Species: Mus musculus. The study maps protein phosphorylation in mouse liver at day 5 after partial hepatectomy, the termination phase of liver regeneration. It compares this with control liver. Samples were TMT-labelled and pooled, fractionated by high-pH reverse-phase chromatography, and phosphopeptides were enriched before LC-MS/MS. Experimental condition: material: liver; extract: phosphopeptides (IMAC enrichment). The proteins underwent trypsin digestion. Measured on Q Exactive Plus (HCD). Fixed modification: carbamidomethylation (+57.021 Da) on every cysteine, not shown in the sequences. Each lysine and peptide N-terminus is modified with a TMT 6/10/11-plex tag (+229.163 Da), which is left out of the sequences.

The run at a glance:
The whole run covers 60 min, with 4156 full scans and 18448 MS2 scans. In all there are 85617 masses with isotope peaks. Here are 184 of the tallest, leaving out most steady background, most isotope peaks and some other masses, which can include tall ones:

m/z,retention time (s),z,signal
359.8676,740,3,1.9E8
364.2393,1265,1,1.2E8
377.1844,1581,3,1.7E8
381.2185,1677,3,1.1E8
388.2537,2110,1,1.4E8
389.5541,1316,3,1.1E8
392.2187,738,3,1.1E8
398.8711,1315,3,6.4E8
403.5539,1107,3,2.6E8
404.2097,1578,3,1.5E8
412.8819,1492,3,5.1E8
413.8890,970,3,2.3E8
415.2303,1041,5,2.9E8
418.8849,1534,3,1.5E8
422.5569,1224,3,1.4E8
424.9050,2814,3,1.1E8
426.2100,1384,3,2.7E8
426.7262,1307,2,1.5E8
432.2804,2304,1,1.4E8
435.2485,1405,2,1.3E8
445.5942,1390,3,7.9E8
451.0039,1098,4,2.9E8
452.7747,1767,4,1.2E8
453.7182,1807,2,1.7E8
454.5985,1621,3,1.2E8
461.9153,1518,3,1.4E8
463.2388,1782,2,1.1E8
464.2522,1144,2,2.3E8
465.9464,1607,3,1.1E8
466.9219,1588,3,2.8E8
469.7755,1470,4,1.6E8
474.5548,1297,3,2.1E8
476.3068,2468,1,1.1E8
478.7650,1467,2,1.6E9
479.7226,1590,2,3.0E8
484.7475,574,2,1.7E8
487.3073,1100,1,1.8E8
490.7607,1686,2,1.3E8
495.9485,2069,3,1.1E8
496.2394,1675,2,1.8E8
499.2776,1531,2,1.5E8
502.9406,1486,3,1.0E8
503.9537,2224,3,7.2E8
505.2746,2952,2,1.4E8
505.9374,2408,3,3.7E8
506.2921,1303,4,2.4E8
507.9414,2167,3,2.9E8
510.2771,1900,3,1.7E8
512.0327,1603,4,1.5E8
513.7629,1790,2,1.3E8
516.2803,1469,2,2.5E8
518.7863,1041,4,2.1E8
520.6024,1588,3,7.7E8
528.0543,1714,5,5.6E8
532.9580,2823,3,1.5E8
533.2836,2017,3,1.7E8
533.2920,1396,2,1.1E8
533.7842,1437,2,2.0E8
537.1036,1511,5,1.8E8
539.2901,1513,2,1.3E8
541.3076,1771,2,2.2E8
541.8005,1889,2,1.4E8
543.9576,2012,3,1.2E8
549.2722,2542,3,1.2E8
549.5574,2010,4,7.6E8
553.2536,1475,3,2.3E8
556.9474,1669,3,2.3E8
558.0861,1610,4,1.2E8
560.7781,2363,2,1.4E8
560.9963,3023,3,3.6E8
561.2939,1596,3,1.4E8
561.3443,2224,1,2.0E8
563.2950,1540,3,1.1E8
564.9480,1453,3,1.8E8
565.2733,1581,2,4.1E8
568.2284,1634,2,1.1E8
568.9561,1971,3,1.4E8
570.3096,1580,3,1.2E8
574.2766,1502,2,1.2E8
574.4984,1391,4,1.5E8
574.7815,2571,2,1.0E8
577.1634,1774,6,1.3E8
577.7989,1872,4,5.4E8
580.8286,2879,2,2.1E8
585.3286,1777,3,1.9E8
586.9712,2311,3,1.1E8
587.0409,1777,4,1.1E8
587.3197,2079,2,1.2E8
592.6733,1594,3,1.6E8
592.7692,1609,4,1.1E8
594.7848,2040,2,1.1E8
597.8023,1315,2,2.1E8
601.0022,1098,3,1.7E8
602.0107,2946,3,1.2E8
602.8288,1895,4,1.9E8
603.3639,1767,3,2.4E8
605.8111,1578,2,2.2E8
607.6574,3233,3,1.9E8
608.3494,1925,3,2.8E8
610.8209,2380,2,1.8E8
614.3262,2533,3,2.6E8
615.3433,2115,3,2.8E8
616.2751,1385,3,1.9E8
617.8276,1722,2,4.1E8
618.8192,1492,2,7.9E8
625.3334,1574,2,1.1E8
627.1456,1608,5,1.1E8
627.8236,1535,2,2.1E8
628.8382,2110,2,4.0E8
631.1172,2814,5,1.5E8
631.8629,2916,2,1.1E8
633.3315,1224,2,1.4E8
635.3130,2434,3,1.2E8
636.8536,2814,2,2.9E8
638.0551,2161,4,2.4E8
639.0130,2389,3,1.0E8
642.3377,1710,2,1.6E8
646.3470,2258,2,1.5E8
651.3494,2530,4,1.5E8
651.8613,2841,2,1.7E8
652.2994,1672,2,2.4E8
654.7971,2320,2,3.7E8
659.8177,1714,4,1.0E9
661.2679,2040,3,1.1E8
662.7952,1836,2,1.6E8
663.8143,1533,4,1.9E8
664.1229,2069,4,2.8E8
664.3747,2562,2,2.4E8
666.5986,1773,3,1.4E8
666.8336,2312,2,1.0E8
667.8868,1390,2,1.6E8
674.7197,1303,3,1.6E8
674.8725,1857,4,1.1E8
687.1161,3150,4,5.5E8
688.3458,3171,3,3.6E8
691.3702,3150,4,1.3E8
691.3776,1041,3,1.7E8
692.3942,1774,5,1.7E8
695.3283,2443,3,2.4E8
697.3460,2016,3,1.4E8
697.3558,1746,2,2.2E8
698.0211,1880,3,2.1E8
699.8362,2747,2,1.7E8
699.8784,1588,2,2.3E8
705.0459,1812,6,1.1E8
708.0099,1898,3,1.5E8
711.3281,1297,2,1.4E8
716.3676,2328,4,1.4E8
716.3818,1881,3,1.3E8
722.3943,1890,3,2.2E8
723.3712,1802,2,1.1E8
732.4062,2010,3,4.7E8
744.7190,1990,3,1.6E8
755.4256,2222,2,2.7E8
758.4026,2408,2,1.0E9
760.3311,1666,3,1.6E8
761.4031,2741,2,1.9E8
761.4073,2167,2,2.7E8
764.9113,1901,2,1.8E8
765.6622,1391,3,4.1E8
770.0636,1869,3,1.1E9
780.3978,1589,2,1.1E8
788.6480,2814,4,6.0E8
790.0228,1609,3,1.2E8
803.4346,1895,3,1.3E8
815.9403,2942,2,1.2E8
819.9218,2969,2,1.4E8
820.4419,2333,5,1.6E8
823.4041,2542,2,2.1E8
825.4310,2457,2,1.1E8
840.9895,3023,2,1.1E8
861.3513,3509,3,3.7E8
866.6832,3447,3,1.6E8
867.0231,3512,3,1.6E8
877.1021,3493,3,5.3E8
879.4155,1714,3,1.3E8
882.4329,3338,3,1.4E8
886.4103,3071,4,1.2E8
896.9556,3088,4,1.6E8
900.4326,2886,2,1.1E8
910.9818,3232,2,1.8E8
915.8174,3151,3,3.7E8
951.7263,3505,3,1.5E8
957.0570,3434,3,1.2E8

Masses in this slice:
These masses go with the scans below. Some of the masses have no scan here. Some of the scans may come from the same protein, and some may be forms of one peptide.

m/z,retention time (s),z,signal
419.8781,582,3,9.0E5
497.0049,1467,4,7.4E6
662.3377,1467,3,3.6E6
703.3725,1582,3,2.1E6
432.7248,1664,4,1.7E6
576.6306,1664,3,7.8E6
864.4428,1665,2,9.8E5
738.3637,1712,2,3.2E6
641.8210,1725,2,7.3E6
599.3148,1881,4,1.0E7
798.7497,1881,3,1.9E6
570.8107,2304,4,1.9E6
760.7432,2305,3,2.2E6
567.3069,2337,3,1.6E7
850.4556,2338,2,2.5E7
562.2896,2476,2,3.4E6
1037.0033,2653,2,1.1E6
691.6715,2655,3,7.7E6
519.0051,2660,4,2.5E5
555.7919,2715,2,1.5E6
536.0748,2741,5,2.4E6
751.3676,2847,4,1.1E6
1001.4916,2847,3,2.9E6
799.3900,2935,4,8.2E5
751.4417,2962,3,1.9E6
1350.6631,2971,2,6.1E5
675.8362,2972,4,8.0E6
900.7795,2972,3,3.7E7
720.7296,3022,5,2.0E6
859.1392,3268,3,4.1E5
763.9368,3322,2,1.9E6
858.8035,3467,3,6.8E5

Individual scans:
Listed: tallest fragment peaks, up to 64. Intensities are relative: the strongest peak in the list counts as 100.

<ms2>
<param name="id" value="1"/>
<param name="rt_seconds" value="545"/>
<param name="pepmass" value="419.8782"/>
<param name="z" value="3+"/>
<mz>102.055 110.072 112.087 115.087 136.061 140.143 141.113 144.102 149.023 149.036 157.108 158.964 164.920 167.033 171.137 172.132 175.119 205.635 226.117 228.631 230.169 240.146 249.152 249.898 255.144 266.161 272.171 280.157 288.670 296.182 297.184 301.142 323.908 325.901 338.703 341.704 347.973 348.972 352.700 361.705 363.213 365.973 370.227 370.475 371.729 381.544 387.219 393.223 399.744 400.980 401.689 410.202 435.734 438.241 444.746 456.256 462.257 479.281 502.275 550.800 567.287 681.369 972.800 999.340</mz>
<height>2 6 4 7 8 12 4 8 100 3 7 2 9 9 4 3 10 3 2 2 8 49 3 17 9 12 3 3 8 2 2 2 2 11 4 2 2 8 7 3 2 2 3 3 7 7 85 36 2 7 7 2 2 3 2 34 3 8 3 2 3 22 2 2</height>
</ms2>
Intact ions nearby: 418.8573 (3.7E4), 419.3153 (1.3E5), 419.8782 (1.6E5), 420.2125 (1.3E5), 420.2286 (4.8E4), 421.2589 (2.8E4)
Proposed peptide: unknown

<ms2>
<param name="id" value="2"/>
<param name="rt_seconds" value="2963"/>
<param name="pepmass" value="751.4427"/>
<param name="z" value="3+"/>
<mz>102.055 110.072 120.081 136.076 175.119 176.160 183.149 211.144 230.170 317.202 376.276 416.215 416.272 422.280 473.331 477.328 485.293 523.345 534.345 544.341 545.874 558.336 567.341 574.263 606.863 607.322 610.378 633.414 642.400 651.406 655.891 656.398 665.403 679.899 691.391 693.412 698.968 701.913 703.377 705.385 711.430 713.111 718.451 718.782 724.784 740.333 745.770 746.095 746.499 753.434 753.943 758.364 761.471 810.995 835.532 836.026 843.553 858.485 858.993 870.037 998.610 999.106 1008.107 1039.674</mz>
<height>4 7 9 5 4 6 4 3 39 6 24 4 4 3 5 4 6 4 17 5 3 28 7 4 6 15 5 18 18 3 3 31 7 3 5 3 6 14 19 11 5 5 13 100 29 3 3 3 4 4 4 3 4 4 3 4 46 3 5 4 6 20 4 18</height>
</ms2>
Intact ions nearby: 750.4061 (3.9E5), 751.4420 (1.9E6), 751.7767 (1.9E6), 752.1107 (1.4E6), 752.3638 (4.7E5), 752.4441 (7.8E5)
Proposed peptide: SVS[+79.9663]CLKPVPIVGTK
Match confidence: 99%
Runners-up: n/a
From: Saccharopine dehydrogenase-like oxidoreductase (Sccpdh, Q8R127)
Interpreted peaks:
718.782 precursor-98^3
843.553 y6
230.170 tag ion
656.398 b8-98^2
558.336 b6-98^2
376.276 y1
633.414 y4
1039.674 y8
534.345 y3
607.322 b6^2
705.385 b8^2
485.293 b3-98
317.202 b1
606.863 b7-98^2
698.968 y9^2
761.471 b10-98^2
870.037 y12-98^2
183.149 internal PI-28
746.499 y5
416.272 b2
810.995 b11-98^2
477.328 y2
835.532 y11^2
745.770 precursor-17^3
422.280 y6^2
211.144 internal PI

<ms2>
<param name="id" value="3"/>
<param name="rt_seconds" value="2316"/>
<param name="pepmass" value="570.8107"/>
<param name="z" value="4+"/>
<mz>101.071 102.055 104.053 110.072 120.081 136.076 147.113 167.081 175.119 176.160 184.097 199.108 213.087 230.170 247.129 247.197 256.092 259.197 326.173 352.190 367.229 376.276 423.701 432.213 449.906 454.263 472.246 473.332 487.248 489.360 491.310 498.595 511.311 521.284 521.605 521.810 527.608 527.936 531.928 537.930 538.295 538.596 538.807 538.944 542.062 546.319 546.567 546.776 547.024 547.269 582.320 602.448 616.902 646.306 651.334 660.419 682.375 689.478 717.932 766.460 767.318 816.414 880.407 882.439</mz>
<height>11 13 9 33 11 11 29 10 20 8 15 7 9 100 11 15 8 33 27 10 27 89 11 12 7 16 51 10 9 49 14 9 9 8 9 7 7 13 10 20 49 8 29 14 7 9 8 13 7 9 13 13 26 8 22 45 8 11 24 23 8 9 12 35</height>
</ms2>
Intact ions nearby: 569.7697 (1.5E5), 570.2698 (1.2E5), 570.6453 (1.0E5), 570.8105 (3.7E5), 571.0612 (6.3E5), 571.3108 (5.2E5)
Proposed peptide: HSQS[+79.9663]PDSGKESLLK
Match confidence: 99%
Runners-up: n/a
From: Cingulin (Cgn, P59242)
Interpreted peaks:
230.170 tag ion
376.276 y1
489.360 y2
660.419 y8^2
110.072 H immonium
326.173 b4-98^2
367.229 b1
616.902 y7^2
717.932 y9^2
766.460 y10^2
454.263 b2
102.055 E immonium
602.448 y3
582.320 b3
432.213 b6-98^2
689.478 y4
101.071 Q immonium
546.319 precursor-98^4
511.311 y10^3
546.567 precursor-98^4+i

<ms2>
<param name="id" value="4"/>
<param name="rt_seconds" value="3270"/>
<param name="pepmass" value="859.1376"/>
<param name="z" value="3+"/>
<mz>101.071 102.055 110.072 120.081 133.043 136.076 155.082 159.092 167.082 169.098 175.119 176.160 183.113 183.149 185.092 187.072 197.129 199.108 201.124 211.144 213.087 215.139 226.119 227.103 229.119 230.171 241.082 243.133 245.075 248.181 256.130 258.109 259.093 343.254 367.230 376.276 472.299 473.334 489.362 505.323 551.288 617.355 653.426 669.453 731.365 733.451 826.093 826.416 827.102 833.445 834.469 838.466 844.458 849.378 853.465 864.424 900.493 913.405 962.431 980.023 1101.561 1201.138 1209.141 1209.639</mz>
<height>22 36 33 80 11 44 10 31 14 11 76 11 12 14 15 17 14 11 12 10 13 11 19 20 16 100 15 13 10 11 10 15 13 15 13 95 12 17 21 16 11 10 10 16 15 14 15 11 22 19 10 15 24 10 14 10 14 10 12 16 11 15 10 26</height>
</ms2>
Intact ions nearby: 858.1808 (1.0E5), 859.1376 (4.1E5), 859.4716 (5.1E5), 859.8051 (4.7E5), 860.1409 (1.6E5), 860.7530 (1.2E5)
Proposed peptide: LEAELDEEKNTVELLTDR
Match confidence: 90%
Runners-up: n/a
From: Cingulin (Cgn, P59242)
Interpreted peaks:
230.171 tag ion
175.119 y1
102.055 E immonium
980.023 b13^2
838.466 y12^2
1201.138 b17^2
343.254 b1
900.493 b6
853.465 precursor-17^3
472.299 b2
617.355 y5

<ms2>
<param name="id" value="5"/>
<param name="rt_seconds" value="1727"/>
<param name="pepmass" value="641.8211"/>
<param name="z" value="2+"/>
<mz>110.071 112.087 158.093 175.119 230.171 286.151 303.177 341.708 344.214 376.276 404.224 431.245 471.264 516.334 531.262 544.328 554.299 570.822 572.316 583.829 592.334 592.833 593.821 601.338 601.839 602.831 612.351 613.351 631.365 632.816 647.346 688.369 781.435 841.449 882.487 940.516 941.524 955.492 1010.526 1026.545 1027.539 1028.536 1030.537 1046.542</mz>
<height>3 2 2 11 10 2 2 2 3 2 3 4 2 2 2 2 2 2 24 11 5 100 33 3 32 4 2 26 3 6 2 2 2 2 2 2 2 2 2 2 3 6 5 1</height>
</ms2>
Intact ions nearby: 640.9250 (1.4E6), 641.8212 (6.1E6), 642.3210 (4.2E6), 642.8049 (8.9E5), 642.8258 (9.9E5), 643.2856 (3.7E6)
Proposed peptide: NSLS[+79.9663]PATQR
Match confidence: 99%
Runners-up: n/a
From: Leiomodin-1 (Lmod1, Q8BVA4)
Interpreted peaks:
592.833 precursor-98^2
613.351 b4-98
572.316 y5
175.119 y1
230.171 tag ion
632.816 precursor-18^2
431.245 b2
344.214 b1
404.224 y3
303.177 y2
781.435 b6-98
544.328 b3
112.087 R-17 immonium
158.093 y1-17
286.151 y2-17
554.299 y5-18
516.334 a3
841.449 y8-98
882.487 b7-98

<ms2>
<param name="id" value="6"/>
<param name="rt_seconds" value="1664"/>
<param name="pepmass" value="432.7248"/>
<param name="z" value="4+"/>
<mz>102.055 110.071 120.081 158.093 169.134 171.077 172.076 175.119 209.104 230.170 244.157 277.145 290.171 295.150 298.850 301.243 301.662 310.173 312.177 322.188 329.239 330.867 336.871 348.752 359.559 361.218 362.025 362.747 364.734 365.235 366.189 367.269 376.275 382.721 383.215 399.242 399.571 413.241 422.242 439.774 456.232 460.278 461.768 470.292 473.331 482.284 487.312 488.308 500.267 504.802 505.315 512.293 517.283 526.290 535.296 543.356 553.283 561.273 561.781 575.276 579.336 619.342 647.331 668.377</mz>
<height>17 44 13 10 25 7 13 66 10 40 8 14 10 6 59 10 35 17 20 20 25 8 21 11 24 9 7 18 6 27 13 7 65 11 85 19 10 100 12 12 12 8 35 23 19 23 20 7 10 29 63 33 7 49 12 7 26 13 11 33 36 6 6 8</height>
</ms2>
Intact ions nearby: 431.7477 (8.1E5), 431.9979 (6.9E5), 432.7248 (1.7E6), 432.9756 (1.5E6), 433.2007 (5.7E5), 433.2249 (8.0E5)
Proposed peptide: QERLS[+79.9663]PEPVAHR
Match confidence: 99%
Runners-up: n/a
From: Smad nuclear-interacting protein 1 (Snip1, Q8BIZ6)
Interpreted peaks:
413.241 b5-98^2
383.215 y3
175.119 y1
526.290 b7-98^2
110.071 H immonium
230.170 tag ion
579.336 y5
461.768 b6-98^2
575.276 b7^2
482.284 y4
312.177 y2
322.188 b3^2
102.055 E immonium
366.189 y3-17
290.171 y5^2
158.093 y1-17
295.150 y2-17

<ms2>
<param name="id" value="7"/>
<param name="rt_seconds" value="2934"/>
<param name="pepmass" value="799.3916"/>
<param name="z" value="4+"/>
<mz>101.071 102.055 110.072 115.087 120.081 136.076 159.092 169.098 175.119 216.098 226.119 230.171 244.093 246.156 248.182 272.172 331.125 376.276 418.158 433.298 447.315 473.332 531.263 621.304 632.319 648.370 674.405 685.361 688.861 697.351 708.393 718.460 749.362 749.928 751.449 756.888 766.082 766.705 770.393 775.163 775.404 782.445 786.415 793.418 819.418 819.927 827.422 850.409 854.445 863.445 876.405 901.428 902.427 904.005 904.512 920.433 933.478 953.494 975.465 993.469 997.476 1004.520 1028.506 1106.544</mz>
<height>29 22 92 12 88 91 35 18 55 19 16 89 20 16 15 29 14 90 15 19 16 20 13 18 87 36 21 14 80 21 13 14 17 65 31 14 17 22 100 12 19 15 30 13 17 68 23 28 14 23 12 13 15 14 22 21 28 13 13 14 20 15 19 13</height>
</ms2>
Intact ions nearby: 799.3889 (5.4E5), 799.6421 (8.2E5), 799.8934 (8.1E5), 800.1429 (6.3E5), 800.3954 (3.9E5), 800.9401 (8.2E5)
Proposed peptide: GEDKEMDIYVSSQDAAFTQEM[+15.9949]VAR
Match confidence: 99%
Runners-up: n/a
From: Aldehyde oxidase 3 (Aox3, G3X982)
Interpreted peaks:
770.393 b9^2
136.076 Y immonium
230.171 tag ion
120.081 F immonium
632.319 b7^2
688.861 b8^2
819.927 b10^2
175.119 y1
786.415 y7-64
101.071 Q immonium
850.409 y7
933.478 y8-64
863.445 b11^2
102.055 E immonium
997.476 y8
1028.506 b14^2
621.304 y5
749.362 y6
246.156 y2
1004.520 y9-64
418.158 internal SSQD
331.125 internal SQD
685.361 y6-64
854.445 b11-18^2
531.263 b3

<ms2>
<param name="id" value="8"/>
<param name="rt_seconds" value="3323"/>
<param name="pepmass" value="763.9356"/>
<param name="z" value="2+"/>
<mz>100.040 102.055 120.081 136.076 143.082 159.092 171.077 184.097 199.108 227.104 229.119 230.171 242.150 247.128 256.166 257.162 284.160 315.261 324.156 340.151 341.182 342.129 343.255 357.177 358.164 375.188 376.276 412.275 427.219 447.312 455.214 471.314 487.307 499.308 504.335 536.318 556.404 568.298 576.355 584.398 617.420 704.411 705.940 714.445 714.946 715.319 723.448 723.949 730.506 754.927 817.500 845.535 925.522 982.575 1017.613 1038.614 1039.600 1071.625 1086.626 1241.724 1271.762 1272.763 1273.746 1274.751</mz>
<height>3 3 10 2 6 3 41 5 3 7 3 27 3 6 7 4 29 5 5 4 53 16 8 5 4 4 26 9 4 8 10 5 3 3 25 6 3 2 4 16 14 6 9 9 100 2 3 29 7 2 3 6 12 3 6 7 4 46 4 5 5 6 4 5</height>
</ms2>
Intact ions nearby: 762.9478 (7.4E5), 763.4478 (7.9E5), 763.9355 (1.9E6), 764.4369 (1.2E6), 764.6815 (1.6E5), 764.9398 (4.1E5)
Proposed peptide: IS[+79.9663]SLLQEAK
Match confidence: 98%
Runners-up: n/a
From: Formimidoyltransferase-cyclodeaminase (Ftcd, Q91XD4)
Interpreted peaks:
714.946 precursor-98^2
230.171 tag ion
376.276 y1
412.275 b2-98
343.255 b1
447.312 y2
704.411 y4
1017.613 y7
315.261 a1
576.355 y3
1086.626 y8-98
499.308 b3-98
102.055 E immonium
817.500 y5
982.575 b7-98
754.927 precursor-18^2

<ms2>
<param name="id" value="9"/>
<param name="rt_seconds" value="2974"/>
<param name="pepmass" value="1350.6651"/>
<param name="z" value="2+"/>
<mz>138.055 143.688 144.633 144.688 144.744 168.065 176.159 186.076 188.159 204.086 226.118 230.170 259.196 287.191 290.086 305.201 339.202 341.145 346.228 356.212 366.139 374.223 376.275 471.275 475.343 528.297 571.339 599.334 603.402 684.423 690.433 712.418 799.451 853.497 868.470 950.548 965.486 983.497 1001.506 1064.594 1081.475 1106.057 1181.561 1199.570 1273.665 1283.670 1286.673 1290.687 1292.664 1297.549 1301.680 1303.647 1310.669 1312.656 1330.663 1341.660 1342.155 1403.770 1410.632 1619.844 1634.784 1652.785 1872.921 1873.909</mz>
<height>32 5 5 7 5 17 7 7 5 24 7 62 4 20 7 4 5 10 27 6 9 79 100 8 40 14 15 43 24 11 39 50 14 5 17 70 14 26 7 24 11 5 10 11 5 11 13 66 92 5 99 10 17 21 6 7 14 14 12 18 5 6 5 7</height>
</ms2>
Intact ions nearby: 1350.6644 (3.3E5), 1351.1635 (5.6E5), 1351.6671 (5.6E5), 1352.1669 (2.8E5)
Proposed peptide: GSPGALSS[+79.9663]DSELPENPYSQVK
Match confidence: 90%
Runners-up: n/a
From: Cingulin (Cgn, P59242)
Interpreted peaks:
376.275 y1
1301.680 precursor-98^2
374.223 b2
950.548 y6
1290.687 y9
230.170 tag ion
712.418 b6
599.334 b5
475.343 y2
690.433 y4
346.228 a2
983.497 b9-98
603.402 y3
1064.594 y7
1312.656 b12-98
287.191 b1
1619.844 y12
868.470 b8-98
571.339 a5
1342.155 precursor-17^2
799.451 b7
1403.770 y10
528.297 b4
1410.632 b12
1199.570 b11-98
1081.475 b9
684.423 a6
341.145 internal PEN
471.275 b3
1341.660 precursor-18^2
226.118 internal PGA
1652.785 b15-98
356.212 b2-18
339.202 internal PGAL
853.497 y5
1273.665 y9-17
1297.549 b11
259.196 a1

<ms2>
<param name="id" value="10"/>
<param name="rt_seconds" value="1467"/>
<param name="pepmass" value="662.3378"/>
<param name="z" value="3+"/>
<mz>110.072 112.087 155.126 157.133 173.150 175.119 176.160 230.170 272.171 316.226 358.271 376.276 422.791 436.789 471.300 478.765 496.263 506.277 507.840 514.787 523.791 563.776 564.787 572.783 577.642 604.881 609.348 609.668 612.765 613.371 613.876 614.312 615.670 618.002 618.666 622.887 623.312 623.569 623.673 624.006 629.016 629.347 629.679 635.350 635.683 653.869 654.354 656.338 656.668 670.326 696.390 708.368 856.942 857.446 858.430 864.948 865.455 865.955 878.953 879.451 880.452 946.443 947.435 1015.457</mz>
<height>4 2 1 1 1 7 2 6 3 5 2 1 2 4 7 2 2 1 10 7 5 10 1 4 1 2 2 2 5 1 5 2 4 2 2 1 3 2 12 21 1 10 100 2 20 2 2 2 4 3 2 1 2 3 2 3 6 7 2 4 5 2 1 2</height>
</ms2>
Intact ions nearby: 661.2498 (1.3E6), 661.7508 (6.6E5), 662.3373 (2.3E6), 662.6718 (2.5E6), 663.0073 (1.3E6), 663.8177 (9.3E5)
Proposed peptide: RKES[+79.9663]FESSPHSR
Match confidence: 90%
Runners-up: n/a
From: Potassium channel TASK2 (Kcnk5, Q9JK62)
Interpreted peaks:
629.679 precursor-98^3
471.300 b4-98^2
175.119 y1
230.170 tag ion
436.789 b3^2
656.668 precursor-17^3
110.072 H immonium
670.326 y6
112.087 R-17 immonium
946.443 y8
656.338 precursor-18^3
496.263 y4
696.390 b8-98^2
1015.457 y9-98

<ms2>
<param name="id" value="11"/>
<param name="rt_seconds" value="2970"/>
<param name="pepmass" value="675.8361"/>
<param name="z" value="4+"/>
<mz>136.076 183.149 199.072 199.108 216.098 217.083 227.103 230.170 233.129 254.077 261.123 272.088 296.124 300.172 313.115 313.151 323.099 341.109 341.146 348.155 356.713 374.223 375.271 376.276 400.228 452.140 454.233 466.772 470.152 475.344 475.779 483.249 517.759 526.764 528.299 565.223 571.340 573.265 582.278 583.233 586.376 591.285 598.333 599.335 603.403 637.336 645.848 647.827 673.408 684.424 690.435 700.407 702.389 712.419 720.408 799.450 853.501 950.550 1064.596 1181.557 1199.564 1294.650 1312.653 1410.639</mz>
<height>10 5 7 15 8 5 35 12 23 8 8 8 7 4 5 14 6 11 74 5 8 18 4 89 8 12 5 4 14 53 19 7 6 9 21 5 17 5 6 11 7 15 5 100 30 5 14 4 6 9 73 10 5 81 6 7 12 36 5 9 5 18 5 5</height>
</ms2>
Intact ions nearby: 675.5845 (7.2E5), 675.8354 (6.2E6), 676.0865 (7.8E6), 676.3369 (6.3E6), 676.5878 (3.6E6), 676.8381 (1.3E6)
Same neutral mass as scan 9, in a different charge state and at about the same time. Shared peaks include that scan's b12, y1, y2, y3, y4, y5, y6 and y7.
Proposed peptide: GSPGALSS[+79.9663]DSELPENPYSQVK
Match confidence: 50%
Runners-up: GSPGALSSDS[+79.9663]ELPENPYSQVK, 45%
Localization is not certain.
From: Cingulin (Cgn, P59242)
Interpreted peaks for the first candidate:
599.335 b5
376.276 y1
712.419 b6
341.146 internal PEN
690.435 y4
475.344 y2
950.550 y6
227.103 internal PE
603.403 y3
233.129 internal PY-28
528.299 b4
475.779 y6^2
374.223 b2
571.340 a5
199.108 internal PE-28
313.151 internal SPGA
645.848 y9^2
230.170 tag ion
853.501 y5
136.076 Y immonium
684.424 a6
261.123 internal PY
216.098 internal SQ
199.072 internal SE-18
586.376 y3-17
799.450 b7
673.408 y4-17
702.389 y10^2
348.155 internal PYS
1064.596 y7
217.083 internal SE
1410.639 b12
1199.564 b11-98
1312.653 b12-98
637.336 y9-17^2
454.233 internal LPEN
466.772 y6-18^2

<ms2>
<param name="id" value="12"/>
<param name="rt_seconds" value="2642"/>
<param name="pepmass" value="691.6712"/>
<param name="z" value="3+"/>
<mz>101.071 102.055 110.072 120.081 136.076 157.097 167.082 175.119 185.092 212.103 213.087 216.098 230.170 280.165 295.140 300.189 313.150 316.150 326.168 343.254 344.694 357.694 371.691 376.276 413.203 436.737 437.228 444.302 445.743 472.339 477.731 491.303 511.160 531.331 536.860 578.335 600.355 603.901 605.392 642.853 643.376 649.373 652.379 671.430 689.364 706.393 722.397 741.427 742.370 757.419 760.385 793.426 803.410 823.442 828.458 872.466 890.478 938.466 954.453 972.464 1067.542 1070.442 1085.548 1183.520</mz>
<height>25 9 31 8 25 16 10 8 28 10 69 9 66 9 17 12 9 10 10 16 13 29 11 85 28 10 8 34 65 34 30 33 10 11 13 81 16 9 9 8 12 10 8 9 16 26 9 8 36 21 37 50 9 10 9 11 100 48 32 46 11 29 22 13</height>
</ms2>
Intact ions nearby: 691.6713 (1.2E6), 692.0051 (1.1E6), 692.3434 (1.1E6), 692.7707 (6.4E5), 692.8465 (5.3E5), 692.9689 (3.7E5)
Proposed peptide: LTSS[+79.9663]CPDLPSQSDK
Match confidence: 95%
Runners-up: n/a
From: Syntaxin-17 (Stx17, Q9D0I4)
Interpreted peaks:
890.478 y6
376.276 y1
578.335 y3
213.087 internal PD
230.170 tag ion
445.743 y6^2
793.426 y5
972.464 b7-98
760.385 b5-98
444.302 b2
491.303 y2
1070.442 b7
413.203 internal DLPS
185.092 internal PS
706.393 y4
101.071 Q immonium
1085.548 b8-98
295.140 internal PSQ-18
600.355 b4-98
157.097 internal PS-28
689.364 y4-17
343.254 b1
1183.520 b8
344.694 y4-18^2
531.331 b3
872.466 y6-18
326.168 internal PDL
167.082 internal PS-18
436.737 y6-18^2
216.098 internal SQ
313.150 internal PSQ
437.228 y6-17^2

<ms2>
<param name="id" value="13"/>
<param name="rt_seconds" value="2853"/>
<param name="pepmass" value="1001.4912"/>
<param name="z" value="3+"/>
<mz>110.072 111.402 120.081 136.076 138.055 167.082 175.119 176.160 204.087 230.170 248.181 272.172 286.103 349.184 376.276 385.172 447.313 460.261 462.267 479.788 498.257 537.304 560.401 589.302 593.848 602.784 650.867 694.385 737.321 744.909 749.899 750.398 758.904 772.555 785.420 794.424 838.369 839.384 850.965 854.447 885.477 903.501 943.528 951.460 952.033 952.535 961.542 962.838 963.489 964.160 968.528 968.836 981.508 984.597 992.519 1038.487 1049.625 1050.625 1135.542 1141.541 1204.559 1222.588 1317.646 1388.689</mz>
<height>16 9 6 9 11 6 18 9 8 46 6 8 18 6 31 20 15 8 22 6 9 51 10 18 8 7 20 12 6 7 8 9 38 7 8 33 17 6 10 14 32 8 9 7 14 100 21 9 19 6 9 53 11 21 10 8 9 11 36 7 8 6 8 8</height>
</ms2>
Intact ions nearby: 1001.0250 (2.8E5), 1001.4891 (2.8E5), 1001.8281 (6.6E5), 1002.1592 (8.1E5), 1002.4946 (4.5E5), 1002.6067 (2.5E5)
Proposed peptide: NKQEDLNSEALS[+79.9663]PSITCDLSSR
Match confidence: 99%
Runners-up: n/a
From: Activating transcription factor 7-interacting protein 1 (Atf7ip, Q7TT18)
Interpreted peaks:
968.836 precursor-98^3
537.304 b5^2
230.170 tag ion
758.904 b9^2
1135.542 y10
794.424 b10^2
885.477 b12-98^2
462.267 y4
650.867 b7^2
175.119 y1
838.369 y7
694.385 b8^2
850.965 b11^2
750.398 b9-17^2
1204.559 y11-98
1317.646 y12-98
749.899 b9-18^2
593.848 b6^2
1388.689 y13-98
785.420 b10-18^2
1038.487 y9
951.460 y8
602.784 y11-98^2
349.184 y3
479.788 b4^2
737.321 y6

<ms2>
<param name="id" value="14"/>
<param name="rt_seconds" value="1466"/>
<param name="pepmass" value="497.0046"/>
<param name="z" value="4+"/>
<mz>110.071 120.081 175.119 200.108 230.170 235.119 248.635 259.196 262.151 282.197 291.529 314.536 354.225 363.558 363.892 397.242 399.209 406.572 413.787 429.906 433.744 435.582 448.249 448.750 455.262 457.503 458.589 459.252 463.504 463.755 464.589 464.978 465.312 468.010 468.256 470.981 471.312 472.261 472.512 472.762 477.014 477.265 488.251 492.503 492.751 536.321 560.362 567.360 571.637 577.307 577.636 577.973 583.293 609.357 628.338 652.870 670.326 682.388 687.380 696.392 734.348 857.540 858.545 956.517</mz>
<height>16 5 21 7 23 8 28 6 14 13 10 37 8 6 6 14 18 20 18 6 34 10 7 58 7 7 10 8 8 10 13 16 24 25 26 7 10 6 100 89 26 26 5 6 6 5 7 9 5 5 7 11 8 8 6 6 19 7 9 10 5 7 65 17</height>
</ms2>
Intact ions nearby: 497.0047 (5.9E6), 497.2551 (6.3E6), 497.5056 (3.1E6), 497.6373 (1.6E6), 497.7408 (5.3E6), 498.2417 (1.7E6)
Proposed peptide: RKES[+79.9663]FESSPHSR
Match confidence: 98%
Runners-up: n/a
From: Potassium channel TASK2 (Kcnk5, Q9JK62)
Interpreted peaks:
472.512 precursor-98^4
472.762 precursor-98^4+i
248.635 y4^2
230.170 tag ion
175.119 y1
670.326 y6
399.209 y3
110.071 H immonium
262.151 y2
291.529 b3^3
696.392 b8-98^2
583.293 y5
609.357 b6-98^2
200.108 y3^2
652.870 b7-98^2
492.503 precursor-18^4
492.751 precursor-17^4
120.081 F immonium

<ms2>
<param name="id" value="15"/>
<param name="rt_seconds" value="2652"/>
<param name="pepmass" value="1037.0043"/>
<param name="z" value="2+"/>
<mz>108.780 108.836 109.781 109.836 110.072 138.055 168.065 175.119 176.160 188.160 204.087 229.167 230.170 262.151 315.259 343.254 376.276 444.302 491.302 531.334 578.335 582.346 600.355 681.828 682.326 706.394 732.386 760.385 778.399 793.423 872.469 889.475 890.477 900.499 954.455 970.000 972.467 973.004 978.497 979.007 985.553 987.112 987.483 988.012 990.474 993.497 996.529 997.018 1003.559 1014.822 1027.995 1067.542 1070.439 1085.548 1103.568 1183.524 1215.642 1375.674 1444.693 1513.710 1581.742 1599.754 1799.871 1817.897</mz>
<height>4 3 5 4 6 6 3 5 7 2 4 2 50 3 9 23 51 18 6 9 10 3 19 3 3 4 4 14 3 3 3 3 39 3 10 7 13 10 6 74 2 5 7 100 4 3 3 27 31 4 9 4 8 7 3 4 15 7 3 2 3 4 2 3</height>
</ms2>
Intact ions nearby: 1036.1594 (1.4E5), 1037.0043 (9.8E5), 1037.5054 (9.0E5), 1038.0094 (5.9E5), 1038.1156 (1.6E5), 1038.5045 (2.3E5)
The same neutral mass as scan 12, in a different charge state and at about the same time. Recurring here: scan 12's b7, b8, y1, y2, y3, y4, y5 and y6.
Proposed peptide: LTSS[+79.9663]CPDLPSQSDK
Match confidence: 98%
Runners-up: n/a
From: Syntaxin-17 (Stx17, Q9D0I4)
Interpreted peaks:
988.012 precursor-98^2
376.276 y1
230.170 tag ion
890.477 y6
1003.559 y7
343.254 b1
600.355 b4-98
444.302 b2
1215.642 y9
760.385 b5-98
972.467 b7-98
578.335 y3
315.259 a1
1027.995 precursor-18^2
531.334 b3
1070.439 b7
1085.548 b8-98
1375.674 y10
491.302 y2
706.394 y4
1183.524 b8
1599.754 b13-98
872.469 y6-18
793.423 y5
1444.693 y11-98
985.553 y7-18

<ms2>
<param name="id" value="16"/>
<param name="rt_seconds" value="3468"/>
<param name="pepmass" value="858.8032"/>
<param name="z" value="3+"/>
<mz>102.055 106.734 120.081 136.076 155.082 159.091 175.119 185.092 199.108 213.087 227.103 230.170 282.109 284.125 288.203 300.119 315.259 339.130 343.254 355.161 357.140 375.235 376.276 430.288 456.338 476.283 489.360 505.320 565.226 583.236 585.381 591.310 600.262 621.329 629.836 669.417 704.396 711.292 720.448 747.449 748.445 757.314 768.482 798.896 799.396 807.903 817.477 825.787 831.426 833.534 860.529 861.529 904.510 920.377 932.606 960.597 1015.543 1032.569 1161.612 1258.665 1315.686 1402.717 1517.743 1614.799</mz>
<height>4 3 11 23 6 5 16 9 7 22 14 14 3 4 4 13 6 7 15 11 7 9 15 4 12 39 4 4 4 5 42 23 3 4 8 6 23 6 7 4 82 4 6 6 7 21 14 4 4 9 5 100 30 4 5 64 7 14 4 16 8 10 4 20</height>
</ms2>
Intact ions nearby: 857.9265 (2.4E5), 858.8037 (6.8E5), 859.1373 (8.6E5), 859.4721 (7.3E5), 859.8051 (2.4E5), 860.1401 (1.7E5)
Proposed peptide: IIEYLVPDSGPEQSLLDTSLR
Match confidence: 99%
Runners-up: n/a
From: Formimidoyltransferase-cyclodeaminase (Ftcd, Q91XD4)
Interpreted peaks:
861.529 b5
748.445 b4
960.597 b6
585.381 b3
476.283 y4
904.510 y8
136.076 Y immonium
704.396 y6
591.310 y5
213.087 internal PD
807.903 y15^2
1614.799 y15
175.119 y1
1258.665 y11
343.254 b1
817.477 y7
227.103 internal PE
230.170 tag ion
1032.569 y9
300.119 internal PDS
456.338 b2
355.161 internal PEQ
1402.717 y13
833.534 a5
185.092 internal PD-28
375.235 y3
1315.686 y12
629.836 y11^2
799.396 y15-17^2
720.448 a4
357.140 internal PDSG
199.108 internal PE-28
1015.543 y9-17
798.896 y15-18^2
315.259 a1
155.082 internal GP
932.606 a6
583.236 internal PDSGPE
102.055 E immonium
1517.743 y14
1161.612 y10
284.125 internal GPE
288.203 y2
282.109 internal PDS-18

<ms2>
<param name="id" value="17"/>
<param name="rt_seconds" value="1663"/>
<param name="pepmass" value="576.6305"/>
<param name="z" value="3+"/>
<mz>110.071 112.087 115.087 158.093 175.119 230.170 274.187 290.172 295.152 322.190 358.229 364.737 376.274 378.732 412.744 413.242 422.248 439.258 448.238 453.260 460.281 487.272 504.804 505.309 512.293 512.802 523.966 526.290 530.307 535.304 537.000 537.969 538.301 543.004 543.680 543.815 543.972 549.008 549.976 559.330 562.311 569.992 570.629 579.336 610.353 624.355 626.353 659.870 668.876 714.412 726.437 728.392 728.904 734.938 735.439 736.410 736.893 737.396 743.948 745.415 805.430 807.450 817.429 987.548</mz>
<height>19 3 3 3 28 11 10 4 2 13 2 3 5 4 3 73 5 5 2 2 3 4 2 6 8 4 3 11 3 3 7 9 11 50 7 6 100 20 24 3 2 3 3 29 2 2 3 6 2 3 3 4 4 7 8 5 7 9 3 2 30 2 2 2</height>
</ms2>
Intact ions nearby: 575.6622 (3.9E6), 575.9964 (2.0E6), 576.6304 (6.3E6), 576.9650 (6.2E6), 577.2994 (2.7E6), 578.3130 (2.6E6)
The same neutral mass as scan 6, in a different charge state and at about the same time. The peaks in common include that scan's b3^2, y1, y5 and y5^2.
Proposed peptide: QERLS[+79.9663]PEPVAHR
Match confidence: 99%
Runners-up: n/a
From: Smad nuclear-interacting protein 1 (Snip1, Q8BIZ6)
Interpreted peaks:
543.972 precursor-98^3
413.242 b5-98^2
805.430 y7
579.336 y5
175.119 y1
110.071 H immonium
322.190 b3^2
526.290 b7-98^2
230.170 tag ion
659.870 b10-98^2
487.272 b2
378.732 b4^2
290.172 y5^2
112.087 R-17 immonium
570.629 precursor-18^3
158.093 y1-17
562.311 y5-17
358.229 b1
295.152 y2-17
624.355 b9-98^2

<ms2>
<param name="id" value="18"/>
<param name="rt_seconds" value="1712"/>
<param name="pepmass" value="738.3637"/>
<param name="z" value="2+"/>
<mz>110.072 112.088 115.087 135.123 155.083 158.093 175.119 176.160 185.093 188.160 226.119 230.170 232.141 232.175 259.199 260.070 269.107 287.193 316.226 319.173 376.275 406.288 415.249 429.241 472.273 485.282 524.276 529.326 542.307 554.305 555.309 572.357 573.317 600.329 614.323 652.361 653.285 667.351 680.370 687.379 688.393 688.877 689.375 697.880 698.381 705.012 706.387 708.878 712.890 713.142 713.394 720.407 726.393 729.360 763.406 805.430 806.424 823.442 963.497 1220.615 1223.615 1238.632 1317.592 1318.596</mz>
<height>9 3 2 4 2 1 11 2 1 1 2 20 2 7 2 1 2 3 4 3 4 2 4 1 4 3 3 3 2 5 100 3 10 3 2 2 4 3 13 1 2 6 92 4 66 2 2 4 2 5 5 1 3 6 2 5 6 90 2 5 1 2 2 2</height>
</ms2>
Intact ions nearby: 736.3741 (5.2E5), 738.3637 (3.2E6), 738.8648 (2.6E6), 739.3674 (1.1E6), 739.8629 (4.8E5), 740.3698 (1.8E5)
Proposed peptide: GQGT[+79.9663]PPSGPGVGR
Match confidence: 99%
Runners-up: n/a
From: Histone-lysine N-methyltransferase 2B (Kmt2b, O08550)
Interpreted peaks:
555.309 b4-98
689.375 precursor-98^2
823.442 y9
230.170 tag ion
175.119 y1
729.360 precursor-18^2
805.430 y9-18
415.249 b2
472.273 b3
653.285 b4
112.088 R-17 immonium
485.282 y5
287.193 b1
726.393 y8
155.083 internal GP
542.307 y6
652.361 b5-98
232.141 y2
963.497 y11-98
259.199 a1
185.093 internal PS
158.093 y1-17

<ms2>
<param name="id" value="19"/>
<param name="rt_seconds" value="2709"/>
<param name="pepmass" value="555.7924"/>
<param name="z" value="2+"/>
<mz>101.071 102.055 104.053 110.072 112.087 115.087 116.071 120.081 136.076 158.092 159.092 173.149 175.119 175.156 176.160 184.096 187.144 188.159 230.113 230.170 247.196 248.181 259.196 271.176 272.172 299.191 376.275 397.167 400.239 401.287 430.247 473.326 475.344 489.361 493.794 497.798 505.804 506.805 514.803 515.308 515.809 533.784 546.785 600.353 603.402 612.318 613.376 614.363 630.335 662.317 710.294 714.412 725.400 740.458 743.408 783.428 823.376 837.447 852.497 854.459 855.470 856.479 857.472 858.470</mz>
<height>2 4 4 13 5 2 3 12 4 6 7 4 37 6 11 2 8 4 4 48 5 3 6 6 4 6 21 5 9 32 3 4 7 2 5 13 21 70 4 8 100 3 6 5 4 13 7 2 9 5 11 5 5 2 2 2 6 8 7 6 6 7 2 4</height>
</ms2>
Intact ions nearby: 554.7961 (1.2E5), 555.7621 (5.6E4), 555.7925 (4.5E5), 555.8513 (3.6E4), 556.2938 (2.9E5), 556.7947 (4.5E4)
Proposed peptide: S[+79.9663]TPDLLR
Match confidence: 98%
Runners-up: n/a
From: Cingulin (Cgn, P59242)
Interpreted peaks:
506.805 precursor-98^2
230.170 tag ion
175.119 y1
401.287 y3
612.318 b4-98
710.294 b4
400.239 b2-98
158.092 y1-17
271.176 y2-17
823.376 b5
546.785 precursor-18^2
397.167 b1
714.412 y6
112.087 R-17 immonium
725.400 b5-98

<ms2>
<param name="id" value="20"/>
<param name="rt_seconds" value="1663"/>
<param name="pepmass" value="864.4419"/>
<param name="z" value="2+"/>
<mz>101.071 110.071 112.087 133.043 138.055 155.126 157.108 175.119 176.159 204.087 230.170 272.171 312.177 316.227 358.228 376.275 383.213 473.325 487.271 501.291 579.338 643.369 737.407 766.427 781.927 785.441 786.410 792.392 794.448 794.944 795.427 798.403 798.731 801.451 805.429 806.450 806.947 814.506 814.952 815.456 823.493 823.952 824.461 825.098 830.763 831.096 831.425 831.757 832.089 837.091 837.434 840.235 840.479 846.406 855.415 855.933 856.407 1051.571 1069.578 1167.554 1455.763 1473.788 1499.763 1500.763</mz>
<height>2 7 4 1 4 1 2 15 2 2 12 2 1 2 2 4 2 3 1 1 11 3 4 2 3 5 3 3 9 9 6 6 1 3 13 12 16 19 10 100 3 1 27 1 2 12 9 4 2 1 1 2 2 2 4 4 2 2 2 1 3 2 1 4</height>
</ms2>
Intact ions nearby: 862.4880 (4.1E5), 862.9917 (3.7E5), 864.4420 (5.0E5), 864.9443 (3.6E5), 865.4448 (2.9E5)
Same neutral mass as scan 17, at another charge and at about the same time. Recurring here: scan 17's b1, b2, y1, y5 and y7.
Proposed peptide: QERLS[+79.9663]PEPVAHR
Match confidence: 99%
Runners-up: n/a
From: Smad nuclear-interacting protein 1 (Snip1, Q8BIZ6)
Interpreted peaks:
815.456 precursor-98^2
175.119 y1
805.429 y7
230.170 tag ion
579.338 y5
110.071 H immonium
855.933 precursor-17^2
112.087 R-17 immonium
643.369 b3
1051.571 b7-98
157.108 y1-18
383.213 y3
358.228 b1
101.071 Q immonium
487.271 b2
312.177 y2

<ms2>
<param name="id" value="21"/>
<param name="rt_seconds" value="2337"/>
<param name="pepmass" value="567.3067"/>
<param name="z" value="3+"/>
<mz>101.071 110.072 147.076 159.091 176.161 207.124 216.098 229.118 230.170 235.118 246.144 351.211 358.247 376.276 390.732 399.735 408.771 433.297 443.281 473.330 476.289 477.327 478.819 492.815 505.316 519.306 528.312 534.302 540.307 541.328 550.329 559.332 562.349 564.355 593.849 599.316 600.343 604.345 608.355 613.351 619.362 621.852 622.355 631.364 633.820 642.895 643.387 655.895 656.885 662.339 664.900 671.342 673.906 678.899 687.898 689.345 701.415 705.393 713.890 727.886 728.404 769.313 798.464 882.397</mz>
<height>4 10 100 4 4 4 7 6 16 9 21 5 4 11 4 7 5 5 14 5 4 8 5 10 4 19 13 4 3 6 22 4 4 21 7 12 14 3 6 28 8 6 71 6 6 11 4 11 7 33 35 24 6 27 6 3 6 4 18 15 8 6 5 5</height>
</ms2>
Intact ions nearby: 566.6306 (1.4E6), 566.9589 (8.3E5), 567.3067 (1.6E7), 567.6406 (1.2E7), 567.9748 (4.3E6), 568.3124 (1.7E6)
Proposed peptide: KQTS[+79.9663]VDSGIVQ
Match confidence: 95%
Runners-up: n/a
From: Dedicator of cytokinesis protein 1 (Dock1, Q8BUR4)
Interpreted peaks:
147.076 y1
622.355 b8-98^2
662.339 b8-18^2
678.899 b9-98^2
671.342 b8^2
550.329 b6-98^2
246.144 y2
230.170 tag ion
727.886 b9^2
443.281 b4-98^2
599.316 b6^2
492.815 b5-98^2
593.849 b7-98^2
229.118 y2-17
408.771 b3^2
358.247 b2^2
101.071 Q immonium

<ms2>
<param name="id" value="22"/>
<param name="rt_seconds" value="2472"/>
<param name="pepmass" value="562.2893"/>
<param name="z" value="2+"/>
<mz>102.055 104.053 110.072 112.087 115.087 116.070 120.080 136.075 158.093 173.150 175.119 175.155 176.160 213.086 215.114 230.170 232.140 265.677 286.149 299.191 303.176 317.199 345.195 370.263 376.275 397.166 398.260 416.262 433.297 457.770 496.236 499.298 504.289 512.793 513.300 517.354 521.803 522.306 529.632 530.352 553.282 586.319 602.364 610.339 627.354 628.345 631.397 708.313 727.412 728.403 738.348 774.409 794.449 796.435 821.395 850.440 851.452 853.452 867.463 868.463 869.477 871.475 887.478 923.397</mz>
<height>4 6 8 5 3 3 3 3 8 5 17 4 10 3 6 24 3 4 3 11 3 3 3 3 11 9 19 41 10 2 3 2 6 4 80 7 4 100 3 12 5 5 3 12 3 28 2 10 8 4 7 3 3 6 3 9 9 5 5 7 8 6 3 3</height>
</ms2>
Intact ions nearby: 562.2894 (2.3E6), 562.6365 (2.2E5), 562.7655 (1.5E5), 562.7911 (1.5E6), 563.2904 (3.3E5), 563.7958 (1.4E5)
Proposed peptide: S[+79.9663]VPDLAGR
Match confidence: 99%
Runners-up: n/a
From: Ankyrin repeat domain-containing protein 27 (Ankrd27, Q3UMR0)
Interpreted peaks:
513.300 precursor-98^2
416.262 y4
628.345 y6
230.170 tag ion
398.260 b2-98
175.119 y1
610.339 b4-98
708.313 b4
397.166 b1
158.093 y1-17
727.412 y7
215.114 y2-17
112.087 R-17 immonium
553.282 precursor-18^2
286.149 y3-17
213.086 internal PD
496.236 b2
794.449 b6-98
821.395 b5
232.140 y2
303.176 y3

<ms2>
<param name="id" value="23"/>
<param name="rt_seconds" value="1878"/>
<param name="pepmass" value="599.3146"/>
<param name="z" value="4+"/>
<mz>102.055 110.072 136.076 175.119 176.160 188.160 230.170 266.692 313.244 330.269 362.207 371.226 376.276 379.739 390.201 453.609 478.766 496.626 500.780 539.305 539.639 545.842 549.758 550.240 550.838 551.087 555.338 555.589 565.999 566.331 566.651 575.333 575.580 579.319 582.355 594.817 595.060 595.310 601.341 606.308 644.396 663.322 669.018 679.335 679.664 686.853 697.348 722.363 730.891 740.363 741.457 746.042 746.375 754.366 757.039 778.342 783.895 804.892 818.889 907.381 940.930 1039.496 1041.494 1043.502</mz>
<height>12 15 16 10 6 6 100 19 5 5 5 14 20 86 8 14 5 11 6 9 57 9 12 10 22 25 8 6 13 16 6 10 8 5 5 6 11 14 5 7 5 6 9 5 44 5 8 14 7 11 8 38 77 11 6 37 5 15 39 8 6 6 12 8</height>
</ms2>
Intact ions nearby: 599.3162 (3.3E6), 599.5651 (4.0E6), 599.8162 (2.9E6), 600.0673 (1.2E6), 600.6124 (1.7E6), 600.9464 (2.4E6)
Proposed peptide: CCLDEEKNEPERK
Match confidence: 99%
Runners-up: n/a
From: Aldehyde oxidase 3 (Aox3, G3X982)
Interpreted peaks:
230.170 tag ion
379.739 y4^2
539.639 y9^3
818.889 b9^2
778.342 b4
376.276 y1
266.692 y2^2
371.226 y4-17^2
453.609 y7^3
595.310 precursor-17^4+i
102.055 E immonium
754.366 b8^2
496.626 y8^3
595.060 precursor-17^4
669.018 y12^3
390.201 b1
907.381 b5
697.348 b7^2
594.817 precursor-18^4
362.207 a1
644.396 y3-17

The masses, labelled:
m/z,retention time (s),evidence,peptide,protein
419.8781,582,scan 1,unknown,-
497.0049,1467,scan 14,RKES[+79.9663]FESSPHSR,Kcnk5
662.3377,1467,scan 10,RKES[+79.9663]FESSPHSR,Kcnk5
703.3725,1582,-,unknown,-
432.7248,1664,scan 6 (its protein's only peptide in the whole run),QERLS[+79.9663]PEPVAHR,Snip1 (rests on one peptide)
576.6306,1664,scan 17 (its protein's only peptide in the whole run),QERLS[+79.9663]PEPVAHR,Snip1 (rests on one peptide)
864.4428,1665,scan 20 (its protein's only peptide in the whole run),QERLS[+79.9663]PEPVAHR,Snip1 (rests on one peptide)
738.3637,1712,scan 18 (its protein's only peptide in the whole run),GQGT[+79.9663]PPSGPGVGR,Kmt2b (rests on one peptide)
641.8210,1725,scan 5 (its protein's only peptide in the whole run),NSLS[+79.9663]PATQR,Lmod1 (rests on one peptide)
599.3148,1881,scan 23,CCLDEEKNEPERK,Aox3
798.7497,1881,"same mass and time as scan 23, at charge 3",CCLDEEKNEPERK,Aox3
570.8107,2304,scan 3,HSQS[+79.9663]PDSGKESLLK,Cgn
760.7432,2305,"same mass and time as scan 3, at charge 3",HSQS[+79.9663]PDSGKESLLK,Cgn
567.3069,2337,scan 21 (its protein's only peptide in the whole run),KQTS[+79.9663]VDSGIVQ,Dock1 (rests on one peptide)
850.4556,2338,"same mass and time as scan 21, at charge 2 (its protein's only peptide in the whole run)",KQTS[+79.9663]VDSGIVQ,Dock1 (rests on one peptide)
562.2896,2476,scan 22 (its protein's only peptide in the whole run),S[+79.9663]VPDLAGR,Ankrd27 (rests on one peptide)
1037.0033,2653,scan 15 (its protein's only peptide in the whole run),LTSS[+79.9663]CPDLPSQSDK,Stx17 (rests on one peptide)
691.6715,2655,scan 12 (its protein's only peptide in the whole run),LTSS[+79.9663]CPDLPSQSDK,Stx17 (rests on one peptide)
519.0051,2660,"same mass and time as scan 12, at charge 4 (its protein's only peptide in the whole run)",LTSS[+79.9663]CPDLPSQSDK,Stx17 (rests on one peptide)
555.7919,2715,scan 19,S[+79.9663]TPDLLR,Cgn
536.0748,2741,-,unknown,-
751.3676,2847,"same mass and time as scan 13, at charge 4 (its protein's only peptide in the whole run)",NKQEDLNSEALS[+79.9663]PSITCDLSSR,Atf7ip (rests on one peptide)
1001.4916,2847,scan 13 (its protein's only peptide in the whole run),NKQEDLNSEALS[+79.9663]PSITCDLSSR,Atf7ip (rests on one peptide)
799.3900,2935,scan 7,GEDKEMDIYVSSQDAAFTQEM[+15.9949]VAR,Aox3
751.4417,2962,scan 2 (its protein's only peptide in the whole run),SVS[+79.9663]CLKPVPIVGTK,Sccpdh (rests on one peptide)
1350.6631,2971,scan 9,GSPGALSS[+79.9663]DSELPENPYSQVK,Cgn
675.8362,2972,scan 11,GSPGALSS[+79.9663]DSELPENPYSQVK (site uncertain),Cgn
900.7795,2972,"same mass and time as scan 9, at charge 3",GSPGALSS[+79.9663]DSELPENPYSQVK,Cgn
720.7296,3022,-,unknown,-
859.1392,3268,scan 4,LEAELDEEKNTVELLTDR,Cgn
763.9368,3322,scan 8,IS[+79.9663]SLLQEAK,Ftcd
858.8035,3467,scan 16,IIEYLVPDSGPEQSLLDTSLR,Ftcd

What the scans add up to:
- Scans 3, 4, 9, 11 and 19: 4 peptides of Cingulin (Cgn, P59242). These scans cover residues 83-103, 282-288, 442-455 and 962-979 of its 1191 residues.
- Scans 7 and 23: 2 peptides of Aldehyde oxidase 3 (Aox3, G3X982). These scans cover residues 182-194 and 760-783 of its 1335 residues.
- Scans 8 and 16: 2 peptides of Formimidoyltransferase-cyclodeaminase (Ftcd, Q91XD4). These scans cover residues 321-341 and 518-526 of its 541 residues.